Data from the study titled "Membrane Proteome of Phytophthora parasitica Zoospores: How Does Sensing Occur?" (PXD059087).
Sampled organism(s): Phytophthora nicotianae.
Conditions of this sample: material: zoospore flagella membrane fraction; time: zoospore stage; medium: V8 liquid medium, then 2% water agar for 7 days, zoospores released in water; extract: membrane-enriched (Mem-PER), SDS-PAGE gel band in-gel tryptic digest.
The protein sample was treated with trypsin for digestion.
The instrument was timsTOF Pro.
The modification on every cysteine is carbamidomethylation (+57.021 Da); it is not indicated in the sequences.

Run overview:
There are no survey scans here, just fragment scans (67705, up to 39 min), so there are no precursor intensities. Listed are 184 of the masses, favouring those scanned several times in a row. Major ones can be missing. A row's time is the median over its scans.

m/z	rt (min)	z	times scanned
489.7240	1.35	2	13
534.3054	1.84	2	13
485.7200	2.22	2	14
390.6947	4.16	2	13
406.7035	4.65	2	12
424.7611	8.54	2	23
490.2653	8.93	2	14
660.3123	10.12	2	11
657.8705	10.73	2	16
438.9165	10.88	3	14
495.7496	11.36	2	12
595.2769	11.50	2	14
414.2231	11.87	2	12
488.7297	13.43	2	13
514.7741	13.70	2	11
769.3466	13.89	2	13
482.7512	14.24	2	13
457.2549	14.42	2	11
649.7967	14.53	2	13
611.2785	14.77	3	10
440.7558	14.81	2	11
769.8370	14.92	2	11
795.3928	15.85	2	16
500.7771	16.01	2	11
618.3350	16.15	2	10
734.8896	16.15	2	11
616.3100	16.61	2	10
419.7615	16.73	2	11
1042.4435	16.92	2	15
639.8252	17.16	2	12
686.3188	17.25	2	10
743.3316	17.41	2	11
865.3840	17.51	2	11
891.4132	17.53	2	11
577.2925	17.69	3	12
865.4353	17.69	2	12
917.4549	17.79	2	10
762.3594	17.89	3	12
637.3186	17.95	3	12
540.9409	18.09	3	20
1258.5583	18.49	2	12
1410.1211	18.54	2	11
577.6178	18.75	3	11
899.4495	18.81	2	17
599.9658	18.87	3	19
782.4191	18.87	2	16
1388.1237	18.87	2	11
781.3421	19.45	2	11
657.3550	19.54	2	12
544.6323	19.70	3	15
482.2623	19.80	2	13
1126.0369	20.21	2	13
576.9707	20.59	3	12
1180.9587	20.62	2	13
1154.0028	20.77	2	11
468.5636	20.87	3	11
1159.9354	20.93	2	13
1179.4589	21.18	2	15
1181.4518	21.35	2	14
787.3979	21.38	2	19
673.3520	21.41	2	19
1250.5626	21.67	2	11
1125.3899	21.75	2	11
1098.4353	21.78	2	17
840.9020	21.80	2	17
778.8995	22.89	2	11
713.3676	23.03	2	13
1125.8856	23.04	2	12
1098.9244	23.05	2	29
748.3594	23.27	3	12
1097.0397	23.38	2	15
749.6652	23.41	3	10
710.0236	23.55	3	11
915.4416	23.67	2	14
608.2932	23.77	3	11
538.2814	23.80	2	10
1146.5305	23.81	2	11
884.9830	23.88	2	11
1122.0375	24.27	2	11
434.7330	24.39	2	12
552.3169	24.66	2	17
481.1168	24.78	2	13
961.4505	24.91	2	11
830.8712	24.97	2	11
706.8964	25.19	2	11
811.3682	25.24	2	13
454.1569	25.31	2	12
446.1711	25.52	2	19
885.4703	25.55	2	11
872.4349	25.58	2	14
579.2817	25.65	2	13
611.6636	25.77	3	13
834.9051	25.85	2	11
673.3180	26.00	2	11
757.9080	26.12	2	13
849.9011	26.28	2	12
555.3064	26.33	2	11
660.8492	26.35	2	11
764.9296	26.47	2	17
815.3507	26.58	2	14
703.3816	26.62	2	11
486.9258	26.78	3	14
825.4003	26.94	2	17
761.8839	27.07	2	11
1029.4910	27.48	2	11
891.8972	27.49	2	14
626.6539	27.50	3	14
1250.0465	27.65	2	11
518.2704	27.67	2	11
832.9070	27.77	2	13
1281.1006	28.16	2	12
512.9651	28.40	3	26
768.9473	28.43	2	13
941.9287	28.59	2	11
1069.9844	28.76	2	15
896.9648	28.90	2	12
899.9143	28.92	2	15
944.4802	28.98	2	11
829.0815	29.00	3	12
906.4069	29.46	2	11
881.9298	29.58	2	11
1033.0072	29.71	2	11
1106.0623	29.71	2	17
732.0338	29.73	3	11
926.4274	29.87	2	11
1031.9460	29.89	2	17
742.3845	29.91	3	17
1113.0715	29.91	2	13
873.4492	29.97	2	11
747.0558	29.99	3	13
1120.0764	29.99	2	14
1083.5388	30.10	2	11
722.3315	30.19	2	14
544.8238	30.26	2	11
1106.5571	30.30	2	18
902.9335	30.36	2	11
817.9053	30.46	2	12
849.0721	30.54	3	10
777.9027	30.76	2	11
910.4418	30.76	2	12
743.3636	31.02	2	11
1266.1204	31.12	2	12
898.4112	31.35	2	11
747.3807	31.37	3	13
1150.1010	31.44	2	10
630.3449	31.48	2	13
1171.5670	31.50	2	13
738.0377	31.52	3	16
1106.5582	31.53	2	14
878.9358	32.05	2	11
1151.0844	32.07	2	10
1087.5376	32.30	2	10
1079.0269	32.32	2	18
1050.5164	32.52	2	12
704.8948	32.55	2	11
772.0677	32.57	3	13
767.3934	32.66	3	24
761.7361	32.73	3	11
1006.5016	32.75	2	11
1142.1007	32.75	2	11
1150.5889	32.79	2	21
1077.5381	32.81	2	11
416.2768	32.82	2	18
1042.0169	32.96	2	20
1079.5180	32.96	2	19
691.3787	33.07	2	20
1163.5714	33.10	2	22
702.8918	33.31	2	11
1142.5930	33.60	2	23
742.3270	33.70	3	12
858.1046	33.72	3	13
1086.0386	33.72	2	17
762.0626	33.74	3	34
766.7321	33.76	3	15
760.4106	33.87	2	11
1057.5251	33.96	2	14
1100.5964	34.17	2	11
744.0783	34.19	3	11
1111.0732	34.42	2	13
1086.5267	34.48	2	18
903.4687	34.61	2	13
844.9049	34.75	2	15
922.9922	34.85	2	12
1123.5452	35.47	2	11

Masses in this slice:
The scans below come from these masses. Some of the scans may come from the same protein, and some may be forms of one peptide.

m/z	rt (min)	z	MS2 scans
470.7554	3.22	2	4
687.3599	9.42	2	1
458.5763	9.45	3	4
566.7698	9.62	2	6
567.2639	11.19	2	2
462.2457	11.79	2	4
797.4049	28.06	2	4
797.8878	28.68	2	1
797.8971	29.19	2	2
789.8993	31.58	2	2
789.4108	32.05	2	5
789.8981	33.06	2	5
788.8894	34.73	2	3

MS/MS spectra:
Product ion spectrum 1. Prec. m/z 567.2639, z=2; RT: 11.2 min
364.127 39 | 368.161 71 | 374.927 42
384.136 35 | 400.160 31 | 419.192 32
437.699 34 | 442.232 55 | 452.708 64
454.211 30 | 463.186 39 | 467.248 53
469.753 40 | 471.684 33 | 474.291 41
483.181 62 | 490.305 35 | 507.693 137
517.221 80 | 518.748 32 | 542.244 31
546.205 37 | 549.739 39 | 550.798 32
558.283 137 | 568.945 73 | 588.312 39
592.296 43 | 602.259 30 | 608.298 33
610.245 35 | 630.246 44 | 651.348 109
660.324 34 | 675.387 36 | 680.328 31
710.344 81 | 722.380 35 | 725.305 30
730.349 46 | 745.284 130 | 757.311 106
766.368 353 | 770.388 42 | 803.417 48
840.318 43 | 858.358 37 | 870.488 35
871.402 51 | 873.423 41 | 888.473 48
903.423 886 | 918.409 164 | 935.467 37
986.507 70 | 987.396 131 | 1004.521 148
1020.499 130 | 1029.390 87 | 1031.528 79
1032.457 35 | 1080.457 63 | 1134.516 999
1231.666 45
Shortlist:
* TEHDFN[Deamidated]LEK (prob. 99%)
Protein: ATP synthase (E/31 kDa) subunit (L914_10151, W2IVP1)
Ions assigned:
* 368.16 = b3
* 400.16 = internal-HDF
* 483.18 = b4
* 630.25 = b5
* 745.28 = b6
* 766.37 = y6
* 858.36 = b7
* 903.42 = y7
* 987.40 = b8
* 1032.46 = y8

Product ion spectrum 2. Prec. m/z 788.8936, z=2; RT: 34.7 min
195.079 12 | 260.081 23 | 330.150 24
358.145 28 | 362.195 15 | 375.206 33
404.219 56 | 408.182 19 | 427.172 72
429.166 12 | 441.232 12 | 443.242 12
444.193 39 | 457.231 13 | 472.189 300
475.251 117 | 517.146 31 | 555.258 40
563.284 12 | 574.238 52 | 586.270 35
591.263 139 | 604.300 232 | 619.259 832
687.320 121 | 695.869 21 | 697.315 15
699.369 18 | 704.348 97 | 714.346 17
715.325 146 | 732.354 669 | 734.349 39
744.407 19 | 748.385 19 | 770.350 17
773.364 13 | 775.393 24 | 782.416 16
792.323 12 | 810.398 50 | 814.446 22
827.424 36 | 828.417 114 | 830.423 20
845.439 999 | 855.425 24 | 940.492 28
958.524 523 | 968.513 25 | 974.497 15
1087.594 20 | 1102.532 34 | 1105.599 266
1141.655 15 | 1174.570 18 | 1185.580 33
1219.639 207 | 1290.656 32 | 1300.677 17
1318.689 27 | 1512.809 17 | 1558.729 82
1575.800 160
Shortlist:
* [Gln->pyro-Glu]-QM[Oxidation]VNFILQEAQEK (prob. 99%)
Protein: ATP synthase (E/31 kDa) subunit (L914_10151, W2IVP1)
Ions assigned:
* 195.08 = b2-CH4SO
* 330.15 = a3
* 358.15 = b3
* 375.21 = internal-NFI
* 404.22 = y3
* 444.19 = a4
* 472.19 = b4
* 475.25 = y4
* 555.26 = b5-CH4SO
* 591.26 = a5
* 604.30 = y5
* 619.26 = b5
* 714.35 = y6-H2O
* 715.33 = b6-NH3
* 732.35 = y6
* 827.42 = b7-H2O
* 828.42 = y7-NH3
* 845.44 = b7
* 958.52 = y8
* 1087.59 = y9-H2O
* 1102.53 = b9
* 1105.60 = y9
* 1219.64 = y10
* 1300.68 = y11-H2O
* 1318.69 = y11

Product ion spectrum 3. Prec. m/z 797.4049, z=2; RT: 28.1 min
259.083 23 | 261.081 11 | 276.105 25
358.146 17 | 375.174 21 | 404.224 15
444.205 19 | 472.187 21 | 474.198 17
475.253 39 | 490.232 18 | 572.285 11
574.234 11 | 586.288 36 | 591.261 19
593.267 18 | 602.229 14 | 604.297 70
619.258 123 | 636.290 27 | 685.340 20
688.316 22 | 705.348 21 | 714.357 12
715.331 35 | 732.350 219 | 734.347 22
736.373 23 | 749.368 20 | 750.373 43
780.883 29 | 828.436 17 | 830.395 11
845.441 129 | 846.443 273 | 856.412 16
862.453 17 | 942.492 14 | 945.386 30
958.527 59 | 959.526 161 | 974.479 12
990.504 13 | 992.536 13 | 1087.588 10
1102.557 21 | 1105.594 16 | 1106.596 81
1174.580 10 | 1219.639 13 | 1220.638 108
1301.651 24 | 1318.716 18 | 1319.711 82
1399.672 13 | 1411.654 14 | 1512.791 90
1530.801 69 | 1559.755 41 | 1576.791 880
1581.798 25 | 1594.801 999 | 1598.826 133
Against scan 2, this peptide measures about 17.02 Da heavier. Shared peaks include scan 2's y4, y5, y6, y8, y9, y10 and y11. Moved by the same mass: scan 2's b3 to 375.17, b5 to 636.29, b7 to 862.45.
Shortlist:
* QM[Oxidation]VNFILQEAQEK (prob. 99%)
Protein: ATP synthase (E/31 kDa) subunit (L914_10151, W2IVP1)
Ions assigned:
* 276.11 = b2
* 358.15 = b3-NH3
* 375.17 = b3
* 472.19 = b4-NH3
* 475.25 = y4
* 572.29 = b5-CH4SO
* 586.29 = y5-H2O
* 604.30 = y5
* 619.26 = b5-NH3
* 636.29 = b5
* 715.33 = y6-NH3
* 732.35 = y6
* 749.37 = b6
* 845.44 = y7
* 862.45 = b7
* 958.53 = y8
* 990.50 = b8
* 1087.59 = y9-H2O
* 1105.59 = y9
* 1219.64 = y10
* 1318.72 = y11

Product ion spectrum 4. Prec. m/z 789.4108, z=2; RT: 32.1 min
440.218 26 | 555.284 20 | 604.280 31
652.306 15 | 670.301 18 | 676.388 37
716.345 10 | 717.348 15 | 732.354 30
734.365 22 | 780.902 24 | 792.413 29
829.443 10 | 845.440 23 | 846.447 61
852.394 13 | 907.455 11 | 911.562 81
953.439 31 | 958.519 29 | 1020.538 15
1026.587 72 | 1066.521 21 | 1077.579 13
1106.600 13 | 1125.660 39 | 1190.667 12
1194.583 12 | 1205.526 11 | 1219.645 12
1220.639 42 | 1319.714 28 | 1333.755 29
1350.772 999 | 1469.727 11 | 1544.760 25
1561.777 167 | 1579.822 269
Against scan 3, this peptide measures about 15.99 Da lighter. Recurring here: that scan's y6, y7, y8 and y10. Shifted by that mass: scan 3's b7 to 846.45.
Shortlist:
* QMVNFILQEAQEK (prob. 90%)
Protein: ATP synthase (E/31 kDa) subunit (L914_10151, W2IVP1)
Ions assigned:
* 716.35 = b6-NH3
* 732.35 = y6
* 780.90 = precursor-NH3++
* 829.44 = b7-NH3
* 845.44 = y7
* 846.45 = b7
* 958.52 = y8
* 1219.65 = y10

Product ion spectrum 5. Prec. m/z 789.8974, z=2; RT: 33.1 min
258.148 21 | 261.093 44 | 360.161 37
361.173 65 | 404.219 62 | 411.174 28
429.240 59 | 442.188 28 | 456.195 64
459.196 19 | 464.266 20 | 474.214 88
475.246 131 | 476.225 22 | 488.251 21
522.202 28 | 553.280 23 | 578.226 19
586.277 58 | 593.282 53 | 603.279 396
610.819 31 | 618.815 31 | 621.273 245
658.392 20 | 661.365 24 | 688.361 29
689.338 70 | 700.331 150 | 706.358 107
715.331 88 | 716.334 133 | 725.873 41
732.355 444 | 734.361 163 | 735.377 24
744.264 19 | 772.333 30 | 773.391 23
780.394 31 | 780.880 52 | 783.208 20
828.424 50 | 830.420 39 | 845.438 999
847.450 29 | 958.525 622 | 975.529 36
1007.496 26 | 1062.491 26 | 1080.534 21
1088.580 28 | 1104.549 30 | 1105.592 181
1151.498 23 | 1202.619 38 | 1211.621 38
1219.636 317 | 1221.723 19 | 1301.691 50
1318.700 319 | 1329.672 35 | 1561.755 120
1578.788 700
Against scan 4, the neutral mass is about 0.97 Da heavier. Recurring here: that scan's y6, y7, y8 and y10.
Shortlist:
* Q[Deamidated]MVNFILQEAQEK (prob. 98%)
Protein: ATP synthase (E/31 kDa) subunit (L914_10151, W2IVP1)
Ions assigned:
* 258.15 = y2-H2O
* 261.09 = b2
* 360.16 = b3
* 404.22 = y3
* 456.20 = b4-H2O
* 475.25 = y4
* 586.28 = y5-H2O
* 593.28 = a5
* 621.27 = b5
* 706.36 = a6
* 715.33 = y6-NH3
* 716.33 = b6-H2O
* 732.36 = y6
* 734.36 = b6
* 780.88 = precursor-H2O++
* 828.42 = y7-NH3
* 830.42 = b7-NH3
* 845.44 = y7
* 847.45 = b7
* 958.53 = y8
* 1088.58 = y9-NH3
* 1104.55 = b9
* 1105.59 = y9
* 1202.62 = y10-NH3
* 1219.64 = y10
* 1301.69 = y11-NH3
* 1318.70 = y11
* 1578.79 = precursor

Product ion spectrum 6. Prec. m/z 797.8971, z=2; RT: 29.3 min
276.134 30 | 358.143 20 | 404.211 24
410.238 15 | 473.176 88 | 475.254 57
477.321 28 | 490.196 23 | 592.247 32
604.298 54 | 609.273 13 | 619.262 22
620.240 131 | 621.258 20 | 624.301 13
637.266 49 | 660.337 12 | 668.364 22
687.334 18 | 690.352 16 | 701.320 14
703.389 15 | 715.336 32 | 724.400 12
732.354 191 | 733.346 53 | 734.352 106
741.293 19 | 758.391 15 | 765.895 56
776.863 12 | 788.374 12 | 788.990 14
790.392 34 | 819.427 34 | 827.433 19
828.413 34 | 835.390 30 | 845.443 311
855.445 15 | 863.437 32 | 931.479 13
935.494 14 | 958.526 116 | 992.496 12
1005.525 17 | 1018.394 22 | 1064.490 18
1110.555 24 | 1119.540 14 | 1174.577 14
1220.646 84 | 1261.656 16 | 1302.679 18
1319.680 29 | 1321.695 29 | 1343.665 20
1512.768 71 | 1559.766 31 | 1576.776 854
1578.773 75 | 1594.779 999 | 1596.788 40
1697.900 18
Against scan 3, the neutral mass is about 0.98 Da heavier. Shared peaks include scan 3's y4, y5, y6, y7 and y8. Moved by the same mass: that scan's b5 to 637.27, b7 to 863.44, y11 to 1319.68.
Shortlist:
* QM[Oxidation]VN[Deamidated]FILQEAQEK (prob. 85%)
* Q[Deamidated]M[Oxidation]VNFILQEAQEK (prob. 10%)
Protein: ATP synthase (E/31 kDa) subunit (L914_10151, W2IVP1)
Ions assigned for the leading candidate:
* 358.14 = b3-NH3
* 404.21 = y3
* 473.18 = b4-NH3
* 475.25 = y4
* 490.20 = b4
* 604.30 = y5
* 609.27 = a5
* 619.26 = b5-H2O
* 620.24 = b5-NH3
* 637.27 = b5
* 660.34 = y11++
* 715.34 = y6-NH3
* 732.35 = y6
* 765.90 = precursor-CH4SO++
* 827.43 = y7-H2O
* 828.41 = y7-NH3
* 845.44 = y7
* 863.44 = b7
* 958.53 = y8
* 1302.68 = y11-NH3
* 1319.68 = y11
* 1594.78 = precursor

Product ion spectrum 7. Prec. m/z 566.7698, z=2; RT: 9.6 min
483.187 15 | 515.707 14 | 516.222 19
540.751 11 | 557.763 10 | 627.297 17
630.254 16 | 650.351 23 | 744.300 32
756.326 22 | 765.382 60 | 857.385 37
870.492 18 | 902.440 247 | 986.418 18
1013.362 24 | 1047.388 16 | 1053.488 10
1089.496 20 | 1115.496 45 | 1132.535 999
Against scan 1, this peptide measures about 0.99 Da lighter. Recurring here: scan 1's b4 and b5. Shifted by that mass: that scan's b6 to 744.30, b7 to 857.39, b8 to 986.42, y6 to 765.38, y7 to 902.44.
Shortlist:
* TEHDFNLEK (prob. 99%)
Protein: ATP synthase (E/31 kDa) subunit (L914_10151, W2IVP1)
Ions assigned:
* 483.19 = b4
* 557.76 = precursor-H2O++
* 630.25 = b5
* 650.35 = y5
* 744.30 = b6
* 765.38 = y6
* 857.39 = b7
* 902.44 = y7
* 986.42 = b8
* 1132.54 = precursor

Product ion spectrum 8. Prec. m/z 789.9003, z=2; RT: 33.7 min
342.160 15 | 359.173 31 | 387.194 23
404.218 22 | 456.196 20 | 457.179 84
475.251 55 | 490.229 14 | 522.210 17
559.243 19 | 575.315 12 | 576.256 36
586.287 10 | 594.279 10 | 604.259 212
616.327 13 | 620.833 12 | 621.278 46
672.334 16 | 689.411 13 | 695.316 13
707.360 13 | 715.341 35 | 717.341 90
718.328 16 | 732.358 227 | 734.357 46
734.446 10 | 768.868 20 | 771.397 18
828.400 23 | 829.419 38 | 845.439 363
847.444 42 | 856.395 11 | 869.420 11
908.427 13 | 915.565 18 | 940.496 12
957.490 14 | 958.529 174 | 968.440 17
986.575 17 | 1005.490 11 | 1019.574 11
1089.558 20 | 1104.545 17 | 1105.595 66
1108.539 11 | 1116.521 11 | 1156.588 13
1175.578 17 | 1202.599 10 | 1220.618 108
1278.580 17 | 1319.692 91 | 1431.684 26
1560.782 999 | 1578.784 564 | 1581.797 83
The same precursor as scan 5. A modification may sit on another residue here, which would move the fragments between the two sites. Shared peaks include that scan's b7, b9, y3, y4, y6, y7, y8 and y9.
Shortlist:
* QMVN[Deamidated]FILQEAQEK (prob. 99%)
Protein: ATP synthase (E/31 kDa) subunit (L914_10151, W2IVP1)
Ions assigned:
* 359.17 = b3
* 387.19 = y3-NH3
* 404.22 = y3
* 456.20 = b4-H2O
* 457.18 = b4-NH3
* 475.25 = y4
* 586.29 = y5-H2O
* 621.28 = b5
* 715.34 = y6-NH3
* 717.34 = b6-NH3
* 732.36 = y6
* 734.36 = b6
* 828.40 = y7-NH3
* 829.42 = b7-H2O
* 845.44 = y7
* 847.44 = b7
* 957.49 = b8-H2O
* 958.53 = y8
* 1104.55 = b9
* 1105.60 = y9
* 1175.58 = b10
* 1202.60 = y10-H2O
* 1220.62 = y10
* 1319.69 = y11
* 1578.78 = precursor

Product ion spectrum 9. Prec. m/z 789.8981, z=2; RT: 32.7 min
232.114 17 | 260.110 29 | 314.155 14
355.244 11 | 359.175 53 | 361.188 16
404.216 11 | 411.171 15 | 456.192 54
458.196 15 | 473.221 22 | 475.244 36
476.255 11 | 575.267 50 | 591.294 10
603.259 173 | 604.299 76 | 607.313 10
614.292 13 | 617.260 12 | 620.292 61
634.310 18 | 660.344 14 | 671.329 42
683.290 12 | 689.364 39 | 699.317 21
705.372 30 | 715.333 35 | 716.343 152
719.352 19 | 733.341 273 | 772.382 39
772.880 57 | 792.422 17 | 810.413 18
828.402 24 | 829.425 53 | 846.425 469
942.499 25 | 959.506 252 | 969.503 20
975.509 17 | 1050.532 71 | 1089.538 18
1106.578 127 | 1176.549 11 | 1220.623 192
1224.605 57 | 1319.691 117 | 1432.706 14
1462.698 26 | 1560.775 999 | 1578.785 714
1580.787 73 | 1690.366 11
Same precursor as scan 8. A modification may sit on another residue here, which would move the fragments between the two sites. Shared peaks include that scan's b3, y3, y4, y10 and y11.
Shortlist:
* QMVNFILQ[Deamidated]EAQEK (prob. 99%)
Protein: ATP synthase (E/31 kDa) subunit (L914_10151, W2IVP1)
Ions assigned:
* 232.11 = a2
* 260.11 = b2
* 359.18 = b3
* 361.19 = internal-VNF
* 404.22 = y3
* 456.19 = b4-NH3
* 473.22 = b4
* 475.24 = y4
* 603.26 = b5-NH3
* 604.30 = y5
* 620.29 = b5
* 660.34 = y11++
* 715.33 = y6-H2O
* 716.34 = b6-NH3
* 733.34 = y6
* 828.40 = y7-H2O
* 829.43 = b7-NH3
* 846.43 = y7
* 942.50 = y8-NH3
* 959.51 = y8
* 975.51 = b8
* 1089.54 = y9-NH3
* 1106.58 = y9
* 1220.62 = y10
* 1319.69 = y11
* 1432.71 = b12
* 1578.79 = precursor

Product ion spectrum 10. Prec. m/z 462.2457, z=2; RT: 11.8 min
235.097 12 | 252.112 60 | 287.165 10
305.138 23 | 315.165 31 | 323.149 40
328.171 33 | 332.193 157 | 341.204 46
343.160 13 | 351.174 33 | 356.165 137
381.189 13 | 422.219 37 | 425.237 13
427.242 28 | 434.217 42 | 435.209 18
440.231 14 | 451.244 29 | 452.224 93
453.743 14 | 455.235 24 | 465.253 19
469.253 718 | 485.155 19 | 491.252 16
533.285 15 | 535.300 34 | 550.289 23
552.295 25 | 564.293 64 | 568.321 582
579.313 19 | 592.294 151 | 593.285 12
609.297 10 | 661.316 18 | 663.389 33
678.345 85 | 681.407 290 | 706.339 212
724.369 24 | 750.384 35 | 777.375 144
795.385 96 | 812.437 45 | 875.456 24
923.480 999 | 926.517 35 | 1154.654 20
Shortlist:
* [Gln->pyro-Glu]-QMLVHNAK (prob. 99%)
Protein: ATP synthase (E/31 kDa) subunit (L914_10151, W2IVP1)
Ions assigned:
* 252.11 = internal-HN
* 315.17 = y3-NH3
* 323.15 = internal-HNA
* 328.17 = a3
* 332.19 = y3
* 341.20 = y6++
* 356.17 = b3
* 422.22 = internal-VHNA
* 427.24 = a4
* 451.24 = y4-H2O
* 452.22 = y4-NH3
* 455.24 = b4
* 469.25 = y4
* 568.32 = y5
* 592.29 = b5
* 678.35 = a6
* 681.41 = y6
* 706.34 = b6
* 777.38 = b7
* 923.48 = precursor

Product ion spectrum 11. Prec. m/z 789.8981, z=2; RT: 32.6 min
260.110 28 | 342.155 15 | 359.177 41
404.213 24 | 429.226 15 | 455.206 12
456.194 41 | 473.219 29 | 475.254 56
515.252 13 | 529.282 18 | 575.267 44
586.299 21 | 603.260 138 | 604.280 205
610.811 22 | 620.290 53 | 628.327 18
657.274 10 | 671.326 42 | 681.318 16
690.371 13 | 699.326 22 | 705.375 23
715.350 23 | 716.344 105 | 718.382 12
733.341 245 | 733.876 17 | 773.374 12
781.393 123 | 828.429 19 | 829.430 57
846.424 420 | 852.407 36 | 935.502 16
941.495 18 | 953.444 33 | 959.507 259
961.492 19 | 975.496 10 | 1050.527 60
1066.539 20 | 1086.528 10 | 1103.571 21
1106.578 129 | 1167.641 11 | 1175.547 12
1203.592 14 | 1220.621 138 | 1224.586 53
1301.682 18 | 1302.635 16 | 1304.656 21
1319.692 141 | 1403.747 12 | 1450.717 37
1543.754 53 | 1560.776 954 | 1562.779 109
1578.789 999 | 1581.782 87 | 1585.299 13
Same precursor as scan 9 and at about the same time. Shared peaks include that scan's y3, y4, y6, y7, y8, y9, y10 and y11.
Shortlist:
* QMVNFILQ[Deamidated]EAQEK (prob. 99%)
Protein: ATP synthase (E/31 kDa) subunit (L914_10151, W2IVP1)
Ions assigned:
* 260.11 = b2
* 342.16 = b3-NH3
* 359.18 = b3
* 404.21 = y3
* 455.21 = b4-H2O
* 456.19 = b4-NH3
* 473.22 = b4
* 475.25 = y4
* 603.26 = b5-NH3
* 610.81 = y10++
* 620.29 = b5
* 716.34 = b6-NH3
* 733.34 = y6
* 781.39 = precursor-NH3++
* 829.43 = b7-NH3
* 846.42 = y7
* 941.50 = y8-H2O
* 959.51 = y8
* 975.50 = b8
* 1086.53 = b9-H2O
* 1106.58 = y9
* 1203.59 = y10-NH3
* 1220.62 = y10
* 1301.68 = y11-H2O
* 1319.69 = y11
* 1450.72 = y12
* 1578.79 = precursor

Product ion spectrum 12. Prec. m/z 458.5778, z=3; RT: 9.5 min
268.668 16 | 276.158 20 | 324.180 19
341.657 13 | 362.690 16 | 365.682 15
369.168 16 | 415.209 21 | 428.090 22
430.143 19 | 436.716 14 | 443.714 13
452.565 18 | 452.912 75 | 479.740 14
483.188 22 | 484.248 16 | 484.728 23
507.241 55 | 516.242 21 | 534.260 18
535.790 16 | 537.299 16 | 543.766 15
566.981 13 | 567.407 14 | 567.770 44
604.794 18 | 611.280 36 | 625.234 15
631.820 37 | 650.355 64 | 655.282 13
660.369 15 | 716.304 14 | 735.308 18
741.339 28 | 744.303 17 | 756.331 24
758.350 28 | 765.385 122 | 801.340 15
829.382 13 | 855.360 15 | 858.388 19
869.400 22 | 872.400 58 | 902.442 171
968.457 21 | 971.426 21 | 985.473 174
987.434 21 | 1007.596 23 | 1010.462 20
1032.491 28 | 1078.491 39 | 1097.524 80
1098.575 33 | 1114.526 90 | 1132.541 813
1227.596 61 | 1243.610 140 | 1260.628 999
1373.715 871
Against scan 7, the neutral mass is about 241.19 Da heavier. Shared peaks include scan 7's y5, y6 and y7. Moved by the same mass: that scan's b6 to 985.47 (b8 here), b7 to 1098.58 (b9 here), b8 to 1227.60 (b10 here).
Shortlist:
* IKTEHDFNLEK (prob. 99%)
Protein: ATP synthase (E/31 kDa) subunit (L914_10151, W2IVP1)
Ions assigned:
* 276.16 = y2
* 362.69 = b6++
* 452.57 = precursor-H2O+++
* 483.19 = internal-TEHD
* 484.25 = b8-H2O++
* 484.73 = b8-NH3++
* 507.24 = y8-H2O++
* 516.24 = y8++
* 650.36 = y5
* 765.39 = y6
* 902.44 = y7
* 968.46 = b8-NH3
* 985.47 = b8
* 1098.58 = b9
* 1114.53 = y9-H2O
* 1132.54 = y9
* 1227.60 = b10
* 1243.61 = y10-NH3
* 1260.63 = y10
* 1373.72 = precursor

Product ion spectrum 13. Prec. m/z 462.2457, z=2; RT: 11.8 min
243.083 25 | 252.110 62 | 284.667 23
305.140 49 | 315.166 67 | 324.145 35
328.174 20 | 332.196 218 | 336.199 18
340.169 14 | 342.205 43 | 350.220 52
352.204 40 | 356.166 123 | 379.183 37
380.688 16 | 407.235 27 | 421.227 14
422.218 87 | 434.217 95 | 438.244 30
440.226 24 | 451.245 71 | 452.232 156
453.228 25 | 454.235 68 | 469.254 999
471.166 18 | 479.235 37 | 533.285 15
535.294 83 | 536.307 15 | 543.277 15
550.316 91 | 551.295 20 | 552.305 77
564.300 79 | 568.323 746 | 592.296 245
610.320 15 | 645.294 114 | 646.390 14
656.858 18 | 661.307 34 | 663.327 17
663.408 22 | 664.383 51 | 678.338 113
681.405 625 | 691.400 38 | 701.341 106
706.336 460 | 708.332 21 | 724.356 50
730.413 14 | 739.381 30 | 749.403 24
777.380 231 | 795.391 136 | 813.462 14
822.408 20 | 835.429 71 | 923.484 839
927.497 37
Same precursor as scan 10 and at about the same time. Shared peaks include scan 10's b3, b5, b6, b7, y3, y4, y5 and y6.
Shortlist:
* [Gln->pyro-Glu]-QMLVHNAK (prob. 99%)
Protein: ATP synthase (E/31 kDa) subunit (L914_10151, W2IVP1)
Ions assigned:
* 243.08 = b2
* 252.11 = internal-HN
* 284.67 = y5++
* 315.17 = y3-NH3
* 328.17 = a3
* 332.20 = y3
* 350.22 = internal-LVH
* 356.17 = b3
* 422.22 = internal-VHNA
* 451.25 = y4-H2O
* 452.23 = y4-NH3
* 469.25 = y4
* 551.30 = y5-NH3
* 564.30 = a5
* 568.32 = y5
* 592.30 = b5
* 664.38 = y6-NH3
* 681.41 = y6
* 706.34 = b6
* 777.38 = b7
* 923.48 = precursor

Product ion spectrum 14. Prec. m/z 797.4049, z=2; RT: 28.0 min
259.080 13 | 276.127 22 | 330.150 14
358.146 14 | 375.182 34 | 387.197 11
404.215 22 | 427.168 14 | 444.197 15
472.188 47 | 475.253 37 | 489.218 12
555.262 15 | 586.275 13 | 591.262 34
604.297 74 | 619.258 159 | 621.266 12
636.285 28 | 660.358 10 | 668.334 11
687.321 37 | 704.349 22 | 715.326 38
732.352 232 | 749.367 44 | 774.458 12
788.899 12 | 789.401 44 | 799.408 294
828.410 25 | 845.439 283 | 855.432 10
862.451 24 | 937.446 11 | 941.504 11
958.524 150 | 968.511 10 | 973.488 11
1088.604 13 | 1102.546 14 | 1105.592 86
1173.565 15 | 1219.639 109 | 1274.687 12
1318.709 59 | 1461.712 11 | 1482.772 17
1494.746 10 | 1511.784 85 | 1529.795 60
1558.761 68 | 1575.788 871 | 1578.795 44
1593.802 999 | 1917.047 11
Same precursor as scan 3 and at about the same time. The peaks in common include that scan's y4, y5, y6, y7, y8, y9, y10 and y11.
Shortlist:
* QM[Oxidation]VNFILQEAQEK (prob. 99%)
Protein: ATP synthase (E/31 kDa) subunit (L914_10151, W2IVP1)
Ions assigned:
* 358.15 = b3-NH3
* 404.22 = y3
* 472.19 = b4-NH3
* 475.25 = y4
* 489.22 = b4
* 604.30 = y5
* 619.26 = b5-NH3
* 636.29 = b5
* 715.33 = y6-NH3
* 732.35 = y6
* 749.37 = b6
* 788.90 = precursor-NH3++
* 828.41 = y7-NH3
* 845.44 = y7
* 862.45 = b7
* 941.50 = y8-NH3
* 958.52 = y8
* 973.49 = b8-NH3
* 1105.59 = y9
* 1173.57 = b10-NH3
* 1219.64 = y10
* 1318.71 = y11
* 1593.80 = precursor

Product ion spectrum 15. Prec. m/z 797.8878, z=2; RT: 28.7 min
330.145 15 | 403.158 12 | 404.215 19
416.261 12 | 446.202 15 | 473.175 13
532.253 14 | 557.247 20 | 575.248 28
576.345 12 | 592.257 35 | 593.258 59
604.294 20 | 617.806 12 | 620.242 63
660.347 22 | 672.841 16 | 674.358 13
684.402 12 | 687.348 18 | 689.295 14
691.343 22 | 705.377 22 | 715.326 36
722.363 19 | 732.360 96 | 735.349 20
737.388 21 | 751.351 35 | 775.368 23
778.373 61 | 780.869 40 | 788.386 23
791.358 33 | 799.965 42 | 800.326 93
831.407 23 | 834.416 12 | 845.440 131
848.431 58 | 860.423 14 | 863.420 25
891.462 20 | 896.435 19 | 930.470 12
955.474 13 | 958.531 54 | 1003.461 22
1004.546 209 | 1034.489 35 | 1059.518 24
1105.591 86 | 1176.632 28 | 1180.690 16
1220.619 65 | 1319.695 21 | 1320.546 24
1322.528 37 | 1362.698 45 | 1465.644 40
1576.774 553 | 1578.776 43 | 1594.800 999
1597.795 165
The same precursor as scan 6. The peaks in common include that scan's y3, y5, y6, y7, y8, y11 and y11++.
Shortlist:
* QM[Oxidation]VN[Deamidated]FILQEAQEK (prob. 90%)
Protein: ATP synthase (E/31 kDa) subunit (L914_10151, W2IVP1)
Ions assigned:
* 404.22 = y3
* 473.18 = b4-NH3
* 604.29 = y5
* 620.24 = b5-NH3
* 660.35 = y11++
* 715.33 = y6-NH3
* 732.36 = y6
* 845.44 = y7
* 958.53 = y8
* 1105.59 = y9
* 1220.62 = y10
* 1319.70 = y11

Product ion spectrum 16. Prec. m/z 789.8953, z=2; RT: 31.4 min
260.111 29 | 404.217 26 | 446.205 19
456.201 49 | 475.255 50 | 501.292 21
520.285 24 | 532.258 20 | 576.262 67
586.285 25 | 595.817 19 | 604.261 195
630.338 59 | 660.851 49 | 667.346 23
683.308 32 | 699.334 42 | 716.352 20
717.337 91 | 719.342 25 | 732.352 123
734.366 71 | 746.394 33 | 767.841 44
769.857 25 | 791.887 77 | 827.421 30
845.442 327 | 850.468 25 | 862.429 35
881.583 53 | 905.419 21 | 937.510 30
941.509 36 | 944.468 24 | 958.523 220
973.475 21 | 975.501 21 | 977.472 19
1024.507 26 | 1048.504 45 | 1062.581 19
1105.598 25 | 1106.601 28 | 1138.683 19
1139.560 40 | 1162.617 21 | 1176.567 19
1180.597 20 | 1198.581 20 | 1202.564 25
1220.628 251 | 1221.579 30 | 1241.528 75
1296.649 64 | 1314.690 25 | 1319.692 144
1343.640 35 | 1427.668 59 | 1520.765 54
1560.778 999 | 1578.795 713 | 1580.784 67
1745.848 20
Same precursor as scan 5, but 2 min earlier. A modification may sit on another residue here, which would move the fragments between the two sites. Recurring here: scan 5's b6, y3, y4, y6, y7, y8 and y9.
Shortlist:
* QMVN[Deamidated]FILQEAQEK (prob. 99%)
Protein: ATP synthase (E/31 kDa) subunit (L914_10151, W2IVP1)
Ions assigned:
* 260.11 = b2
* 404.22 = y3
* 456.20 = b4-H2O
* 475.26 = y4
* 586.29 = y5-H2O
* 716.35 = b6-H2O
* 717.34 = b6-NH3
* 732.35 = y6
* 734.37 = b6
* 827.42 = y7-H2O
* 845.44 = y7
* 941.51 = y8-NH3
* 958.52 = y8
* 975.50 = b8
* 1105.60 = y9
* 1106.60 = y9 isotope
* 1220.63 = y10
* 1319.69 = y11
* 1578.80 = precursor

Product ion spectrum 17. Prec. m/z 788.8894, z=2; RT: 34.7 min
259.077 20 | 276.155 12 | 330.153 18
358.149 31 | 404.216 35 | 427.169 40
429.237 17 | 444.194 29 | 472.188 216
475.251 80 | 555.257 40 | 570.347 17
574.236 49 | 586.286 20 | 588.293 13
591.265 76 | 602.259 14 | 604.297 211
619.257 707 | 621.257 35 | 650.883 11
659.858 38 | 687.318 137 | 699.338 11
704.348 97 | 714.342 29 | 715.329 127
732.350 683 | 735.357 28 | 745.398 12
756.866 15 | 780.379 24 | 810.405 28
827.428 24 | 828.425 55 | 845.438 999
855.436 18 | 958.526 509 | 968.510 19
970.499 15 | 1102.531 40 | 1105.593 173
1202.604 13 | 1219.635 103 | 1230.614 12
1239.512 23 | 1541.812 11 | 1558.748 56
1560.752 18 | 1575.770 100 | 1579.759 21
The same precursor as scan 2 and at about the same time. Shared peaks include that scan's b5, b9, y3, y4, y5, y8, y9 and y10.
Shortlist:
* [Gln->pyro-Glu]-QM[Oxidation]VNFILQEAQEK (prob. 99%)
Protein: ATP synthase (E/31 kDa) subunit (L914_10151, W2IVP1)
Ions assigned:
* 259.08 = b2
* 276.16 = y2
* 330.15 = a3
* 358.15 = b3
* 404.22 = y3
* 444.19 = a4
* 472.19 = b4
* 475.25 = y4
* 555.26 = b5-CH4SO
* 586.29 = y5-H2O
* 591.27 = a5
* 604.30 = y5
* 619.26 = b5
* 659.86 = y11++
* 704.35 = a6
* 715.33 = y6-NH3
* 732.35 = b6
* 780.38 = precursor-NH3++
* 958.53 = y8
* 1102.53 = b9
* 1105.59 = y9
* 1202.60 = y10-NH3
* 1219.64 = y10

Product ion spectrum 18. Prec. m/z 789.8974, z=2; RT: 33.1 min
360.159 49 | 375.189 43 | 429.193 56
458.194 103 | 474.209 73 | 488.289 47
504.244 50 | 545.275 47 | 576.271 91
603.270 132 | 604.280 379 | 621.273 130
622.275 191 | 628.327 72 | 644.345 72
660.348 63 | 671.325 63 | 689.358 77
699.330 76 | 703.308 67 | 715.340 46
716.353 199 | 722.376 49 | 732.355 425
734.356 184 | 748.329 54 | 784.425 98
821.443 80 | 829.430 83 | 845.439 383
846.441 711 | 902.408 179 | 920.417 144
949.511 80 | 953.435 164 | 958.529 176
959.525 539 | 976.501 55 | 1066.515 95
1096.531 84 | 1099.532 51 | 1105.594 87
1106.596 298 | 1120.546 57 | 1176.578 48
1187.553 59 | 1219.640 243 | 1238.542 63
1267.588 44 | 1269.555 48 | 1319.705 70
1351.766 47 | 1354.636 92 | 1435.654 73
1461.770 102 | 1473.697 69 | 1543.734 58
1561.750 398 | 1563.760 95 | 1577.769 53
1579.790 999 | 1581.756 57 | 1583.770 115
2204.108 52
The same precursor as scan 5 and at about the same time. Shared peaks include scan 5's b3, b5, b6, y6, y7, y8, y9 and y10.
Shortlist:
* Q[Deamidated]MVNFILQEAQEK (prob. 85%)
Protein: ATP synthase (E/31 kDa) subunit (L914_10151, W2IVP1)
Ions assigned:
* 360.16 = b3
* 458.19 = internal-EAQE
* 474.21 = b4
* 488.29 = internal-NFIL
* 603.27 = b5-H2O
* 621.27 = b5
* 716.35 = b6-H2O
* 732.36 = y6
* 734.36 = b6
* 829.43 = b7-H2O
* 845.44 = y7
* 958.53 = y8
* 1105.59 = y9
* 1219.64 = y10

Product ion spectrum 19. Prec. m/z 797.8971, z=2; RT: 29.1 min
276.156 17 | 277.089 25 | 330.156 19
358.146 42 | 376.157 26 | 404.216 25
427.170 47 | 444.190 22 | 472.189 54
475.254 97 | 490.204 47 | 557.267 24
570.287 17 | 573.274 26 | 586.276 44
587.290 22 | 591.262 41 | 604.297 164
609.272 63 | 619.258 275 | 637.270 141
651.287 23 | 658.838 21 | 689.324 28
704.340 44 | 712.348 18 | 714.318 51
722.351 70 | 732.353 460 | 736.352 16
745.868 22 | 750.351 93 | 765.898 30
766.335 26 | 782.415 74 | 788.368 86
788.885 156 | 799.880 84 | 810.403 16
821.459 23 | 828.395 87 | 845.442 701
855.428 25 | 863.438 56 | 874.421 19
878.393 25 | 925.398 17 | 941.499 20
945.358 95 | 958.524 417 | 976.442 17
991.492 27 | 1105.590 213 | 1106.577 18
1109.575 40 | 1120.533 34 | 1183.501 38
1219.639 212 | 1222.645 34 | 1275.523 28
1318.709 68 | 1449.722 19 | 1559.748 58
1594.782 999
Same precursor as scan 6 and at about the same time. A modification may sit on another residue here, which would move the fragments between the two sites. Recurring here: scan 6's b5, b7, y3, y4, y5, y6, y7 and y8.
Shortlist:
* Q[Deamidated]M[Oxidation]VNFILQEAQEK (prob. 99%)
Protein: ATP synthase (E/31 kDa) subunit (L914_10151, W2IVP1)
Ions assigned:
* 276.16 = y2
* 277.09 = b2
* 358.15 = b3-H2O
* 376.16 = b3
* 404.22 = y3
* 472.19 = b4-H2O
* 475.25 = y4
* 490.20 = b4
* 573.27 = b5-CH4SO
* 586.28 = y5-H2O
* 604.30 = y5
* 609.27 = a5
* 619.26 = b5-H2O
* 637.27 = b5
* 732.35 = y6
* 750.35 = b6
* 765.90 = precursor-CH4SO++
* 788.89 = precursor-H2O++
* 845.44 = y7
* 863.44 = b7
* 941.50 = y8-NH3
* 958.52 = y8
* 991.49 = b8
* 1105.59 = y9
* 1120.53 = b9
* 1219.64 = y10
* 1318.71 = y11
* 1594.78 = precursor

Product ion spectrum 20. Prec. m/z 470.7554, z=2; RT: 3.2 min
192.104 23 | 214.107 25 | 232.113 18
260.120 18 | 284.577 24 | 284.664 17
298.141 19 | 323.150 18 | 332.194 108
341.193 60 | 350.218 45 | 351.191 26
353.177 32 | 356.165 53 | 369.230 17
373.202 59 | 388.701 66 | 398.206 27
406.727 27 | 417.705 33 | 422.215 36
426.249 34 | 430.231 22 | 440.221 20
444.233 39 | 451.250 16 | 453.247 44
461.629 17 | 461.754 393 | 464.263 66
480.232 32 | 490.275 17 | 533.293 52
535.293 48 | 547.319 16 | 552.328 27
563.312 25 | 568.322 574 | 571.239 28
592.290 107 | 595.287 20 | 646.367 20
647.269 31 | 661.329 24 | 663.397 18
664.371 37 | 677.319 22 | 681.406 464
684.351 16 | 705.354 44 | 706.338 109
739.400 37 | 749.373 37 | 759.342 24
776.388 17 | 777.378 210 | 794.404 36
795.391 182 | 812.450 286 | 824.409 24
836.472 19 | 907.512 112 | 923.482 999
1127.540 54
Relative to scan 10, this peptide measures about 17.02 Da heavier. Shared peaks include scan 10's y3, y5 and y6. Moved by the same mass: that scan's b7 to 794.40.
Shortlist:
* QMLVHNAK (prob. 99%)
Protein: ATP synthase (E/31 kDa) subunit (L914_10151, W2IVP1)
Ions assigned:
* 232.11 = a2
* 284.66 = y5++
* 323.15 = internal-HNA
* 332.19 = y3
* 350.22 = internal-LVH
* 353.18 = b6-H2O++
* 356.17 = b3-NH3
* 388.70 = b7-H2O++
* 406.73 = y7++
* 422.22 = internal-VHNA
* 461.75 = precursor-H2O++
* 464.26 = internal-LVHN
* 568.32 = y5
* 592.29 = b5-NH3
* 681.41 = y6
* 705.35 = b6-H2O
* 706.34 = b6-NH3
* 776.39 = b7-H2O
* 777.38 = b7-NH3
* 794.40 = b7
* 812.45 = y7

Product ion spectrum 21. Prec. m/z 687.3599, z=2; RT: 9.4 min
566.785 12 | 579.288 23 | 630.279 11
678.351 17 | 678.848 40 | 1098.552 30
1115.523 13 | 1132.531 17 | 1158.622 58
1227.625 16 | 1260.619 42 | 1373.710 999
Same neutral mass as scan 12, in a different charge state and at about the same time. The peaks in common include that scan's b9, y9 and y10.
Shortlist:
* IKTEHDFNLEK (prob. 90%)
Protein: ATP synthase (E/31 kDa) subunit (L914_10151, W2IVP1)
Ions assigned:
* 678.35 = precursor-H2O++
* 678.85 = precursor-NH3++
* 1098.55 = b9
* 1132.53 = y9
* 1260.62 = y10
* 1373.71 = precursor

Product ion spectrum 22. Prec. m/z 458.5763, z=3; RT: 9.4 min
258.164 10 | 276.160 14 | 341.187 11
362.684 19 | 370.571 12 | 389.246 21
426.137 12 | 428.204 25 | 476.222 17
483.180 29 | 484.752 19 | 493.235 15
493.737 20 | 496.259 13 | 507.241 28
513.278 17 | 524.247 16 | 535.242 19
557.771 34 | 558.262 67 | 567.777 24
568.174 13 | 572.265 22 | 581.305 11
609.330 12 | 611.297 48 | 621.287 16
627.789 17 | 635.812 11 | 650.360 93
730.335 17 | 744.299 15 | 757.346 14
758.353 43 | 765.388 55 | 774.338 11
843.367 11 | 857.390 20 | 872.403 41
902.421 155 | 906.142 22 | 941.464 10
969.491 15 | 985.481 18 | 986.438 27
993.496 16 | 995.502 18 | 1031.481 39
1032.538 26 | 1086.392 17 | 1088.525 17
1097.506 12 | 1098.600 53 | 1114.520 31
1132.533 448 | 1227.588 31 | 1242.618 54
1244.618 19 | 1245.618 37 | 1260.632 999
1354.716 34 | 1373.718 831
The same precursor as scan 12 and at about the same time. Shared peaks include scan 12's b8, b10, y2, y5, y6, y7, y9 and y10.
Shortlist:
* IKTEHDFNLEK (prob. 99%)
Protein: ATP synthase (E/31 kDa) subunit (L914_10151, W2IVP1)
Ions assigned:
* 276.16 = y2
* 362.68 = b6++
* 389.25 = y3
* 493.24 = b8++
* 507.24 = y8-H2O++
* 557.77 = y9-H2O++
* 558.26 = y9-NH3++
* 609.33 = b5
* 650.36 = y5
* 765.39 = y6
* 902.42 = y7
* 985.48 = b8
* 1031.48 = y8
* 1114.52 = y9-H2O
* 1132.53 = y9
* 1227.59 = b10
* 1242.62 = y10-H2O
* 1260.63 = y10
* 1373.72 = precursor

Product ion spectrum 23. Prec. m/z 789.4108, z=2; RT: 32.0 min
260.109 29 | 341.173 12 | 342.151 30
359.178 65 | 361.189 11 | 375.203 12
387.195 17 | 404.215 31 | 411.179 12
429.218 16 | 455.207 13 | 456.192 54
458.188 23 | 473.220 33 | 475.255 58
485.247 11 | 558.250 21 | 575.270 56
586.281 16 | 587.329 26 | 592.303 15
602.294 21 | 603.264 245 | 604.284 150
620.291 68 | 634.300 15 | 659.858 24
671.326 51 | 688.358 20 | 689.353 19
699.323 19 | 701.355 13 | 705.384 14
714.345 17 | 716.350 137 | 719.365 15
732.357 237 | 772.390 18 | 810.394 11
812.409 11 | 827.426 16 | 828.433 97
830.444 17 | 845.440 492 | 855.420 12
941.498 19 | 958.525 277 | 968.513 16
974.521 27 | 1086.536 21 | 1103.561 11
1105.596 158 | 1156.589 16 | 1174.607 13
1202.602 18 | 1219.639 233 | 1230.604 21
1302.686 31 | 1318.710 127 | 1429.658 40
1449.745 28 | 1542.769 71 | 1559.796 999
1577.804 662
The same precursor as scan 4 and at about the same time. Recurring here: scan 4's y6, y7, y8 and y10.
Shortlist:
* QMVNFILQEAQEK (prob. 99%)
Protein: ATP synthase (E/31 kDa) subunit (L914_10151, W2IVP1)
Ions assigned:
* 260.11 = b2
* 342.15 = b3-NH3
* 359.18 = b3
* 361.19 = internal-VNF
* 375.20 = internal-NFI
* 387.20 = y3-NH3
* 404.22 = y3
* 455.21 = b4-H2O
* 456.19 = b4-NH3
* 458.19 = internal-EAQE
* 473.22 = b4
* 475.26 = y4
* 586.28 = y5-H2O
* 603.26 = b5-NH3
* 620.29 = b5
* 659.86 = y11++
* 714.35 = y6-H2O
* 716.35 = b6-NH3
* 732.36 = y6
* 827.43 = y7-H2O
* 845.44 = y7
* 941.50 = y8-NH3
* 958.53 = y8
* 974.52 = b8
* 1086.54 = b9-NH3
* 1103.56 = b9
* 1105.60 = y9
* 1156.59 = b10-H2O
* 1174.61 = b10
* 1202.60 = y10-NH3
* 1219.64 = y10
* 1318.71 = y11
* 1449.75 = y12
* 1577.80 = precursor

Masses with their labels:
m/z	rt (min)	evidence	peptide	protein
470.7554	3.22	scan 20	QMLVHNAK	ATP synthase (E/31 kDa) subunit (W2IVP1)
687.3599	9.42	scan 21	IKTEHDFNLEK	ATP synthase (E/31 kDa) subunit (W2IVP1)
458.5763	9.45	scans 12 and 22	IKTEHDFNLEK	ATP synthase (E/31 kDa) subunit (W2IVP1)
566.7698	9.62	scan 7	TEHDFNLEK	ATP synthase (E/31 kDa) subunit (W2IVP1)
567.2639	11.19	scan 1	TEHDFN[Deamidated]LEK	ATP synthase (E/31 kDa) subunit (W2IVP1)
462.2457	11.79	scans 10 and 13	[Gln->pyro-Glu]-QMLVHNAK	ATP synthase (E/31 kDa) subunit (W2IVP1)
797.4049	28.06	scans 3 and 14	QM[Oxidation]VNFILQEAQEK	ATP synthase (E/31 kDa) subunit (W2IVP1)
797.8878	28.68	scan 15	QM[Oxidation]VN[Deamidated]FILQEAQEK	ATP synthase (E/31 kDa) subunit (W2IVP1)
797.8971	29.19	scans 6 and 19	Q[Deamidated]M[Oxidation]VNFILQEAQEK	ATP synthase (E/31 kDa) subunit (W2IVP1)
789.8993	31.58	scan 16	QMVN[Deamidated]FILQEAQEK	ATP synthase (E/31 kDa) subunit (W2IVP1)
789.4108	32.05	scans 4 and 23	QMVNFILQEAQEK	ATP synthase (E/31 kDa) subunit (W2IVP1)
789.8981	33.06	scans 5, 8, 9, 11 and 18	QMVN[Deamidated]FILQEAQEK	ATP synthase (E/31 kDa) subunit (W2IVP1)
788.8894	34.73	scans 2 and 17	[Gln->pyro-Glu]-QM[Oxidation]VNFILQEAQEK	ATP synthase (E/31 kDa) subunit (W2IVP1)

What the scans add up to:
- Scans 1, 2, 3, 4, 5, 6, 7, 8, 9, 10, 11, 12, 13, 14, 15, 16, 17, 18, 19, 20, 21, 22 and 23: 4 peptides of ATP synthase (E/31 kDa) subunit (L914_10151, W2IVP1). These scans cover residues 12-24 and 30-48 of its 226 residues.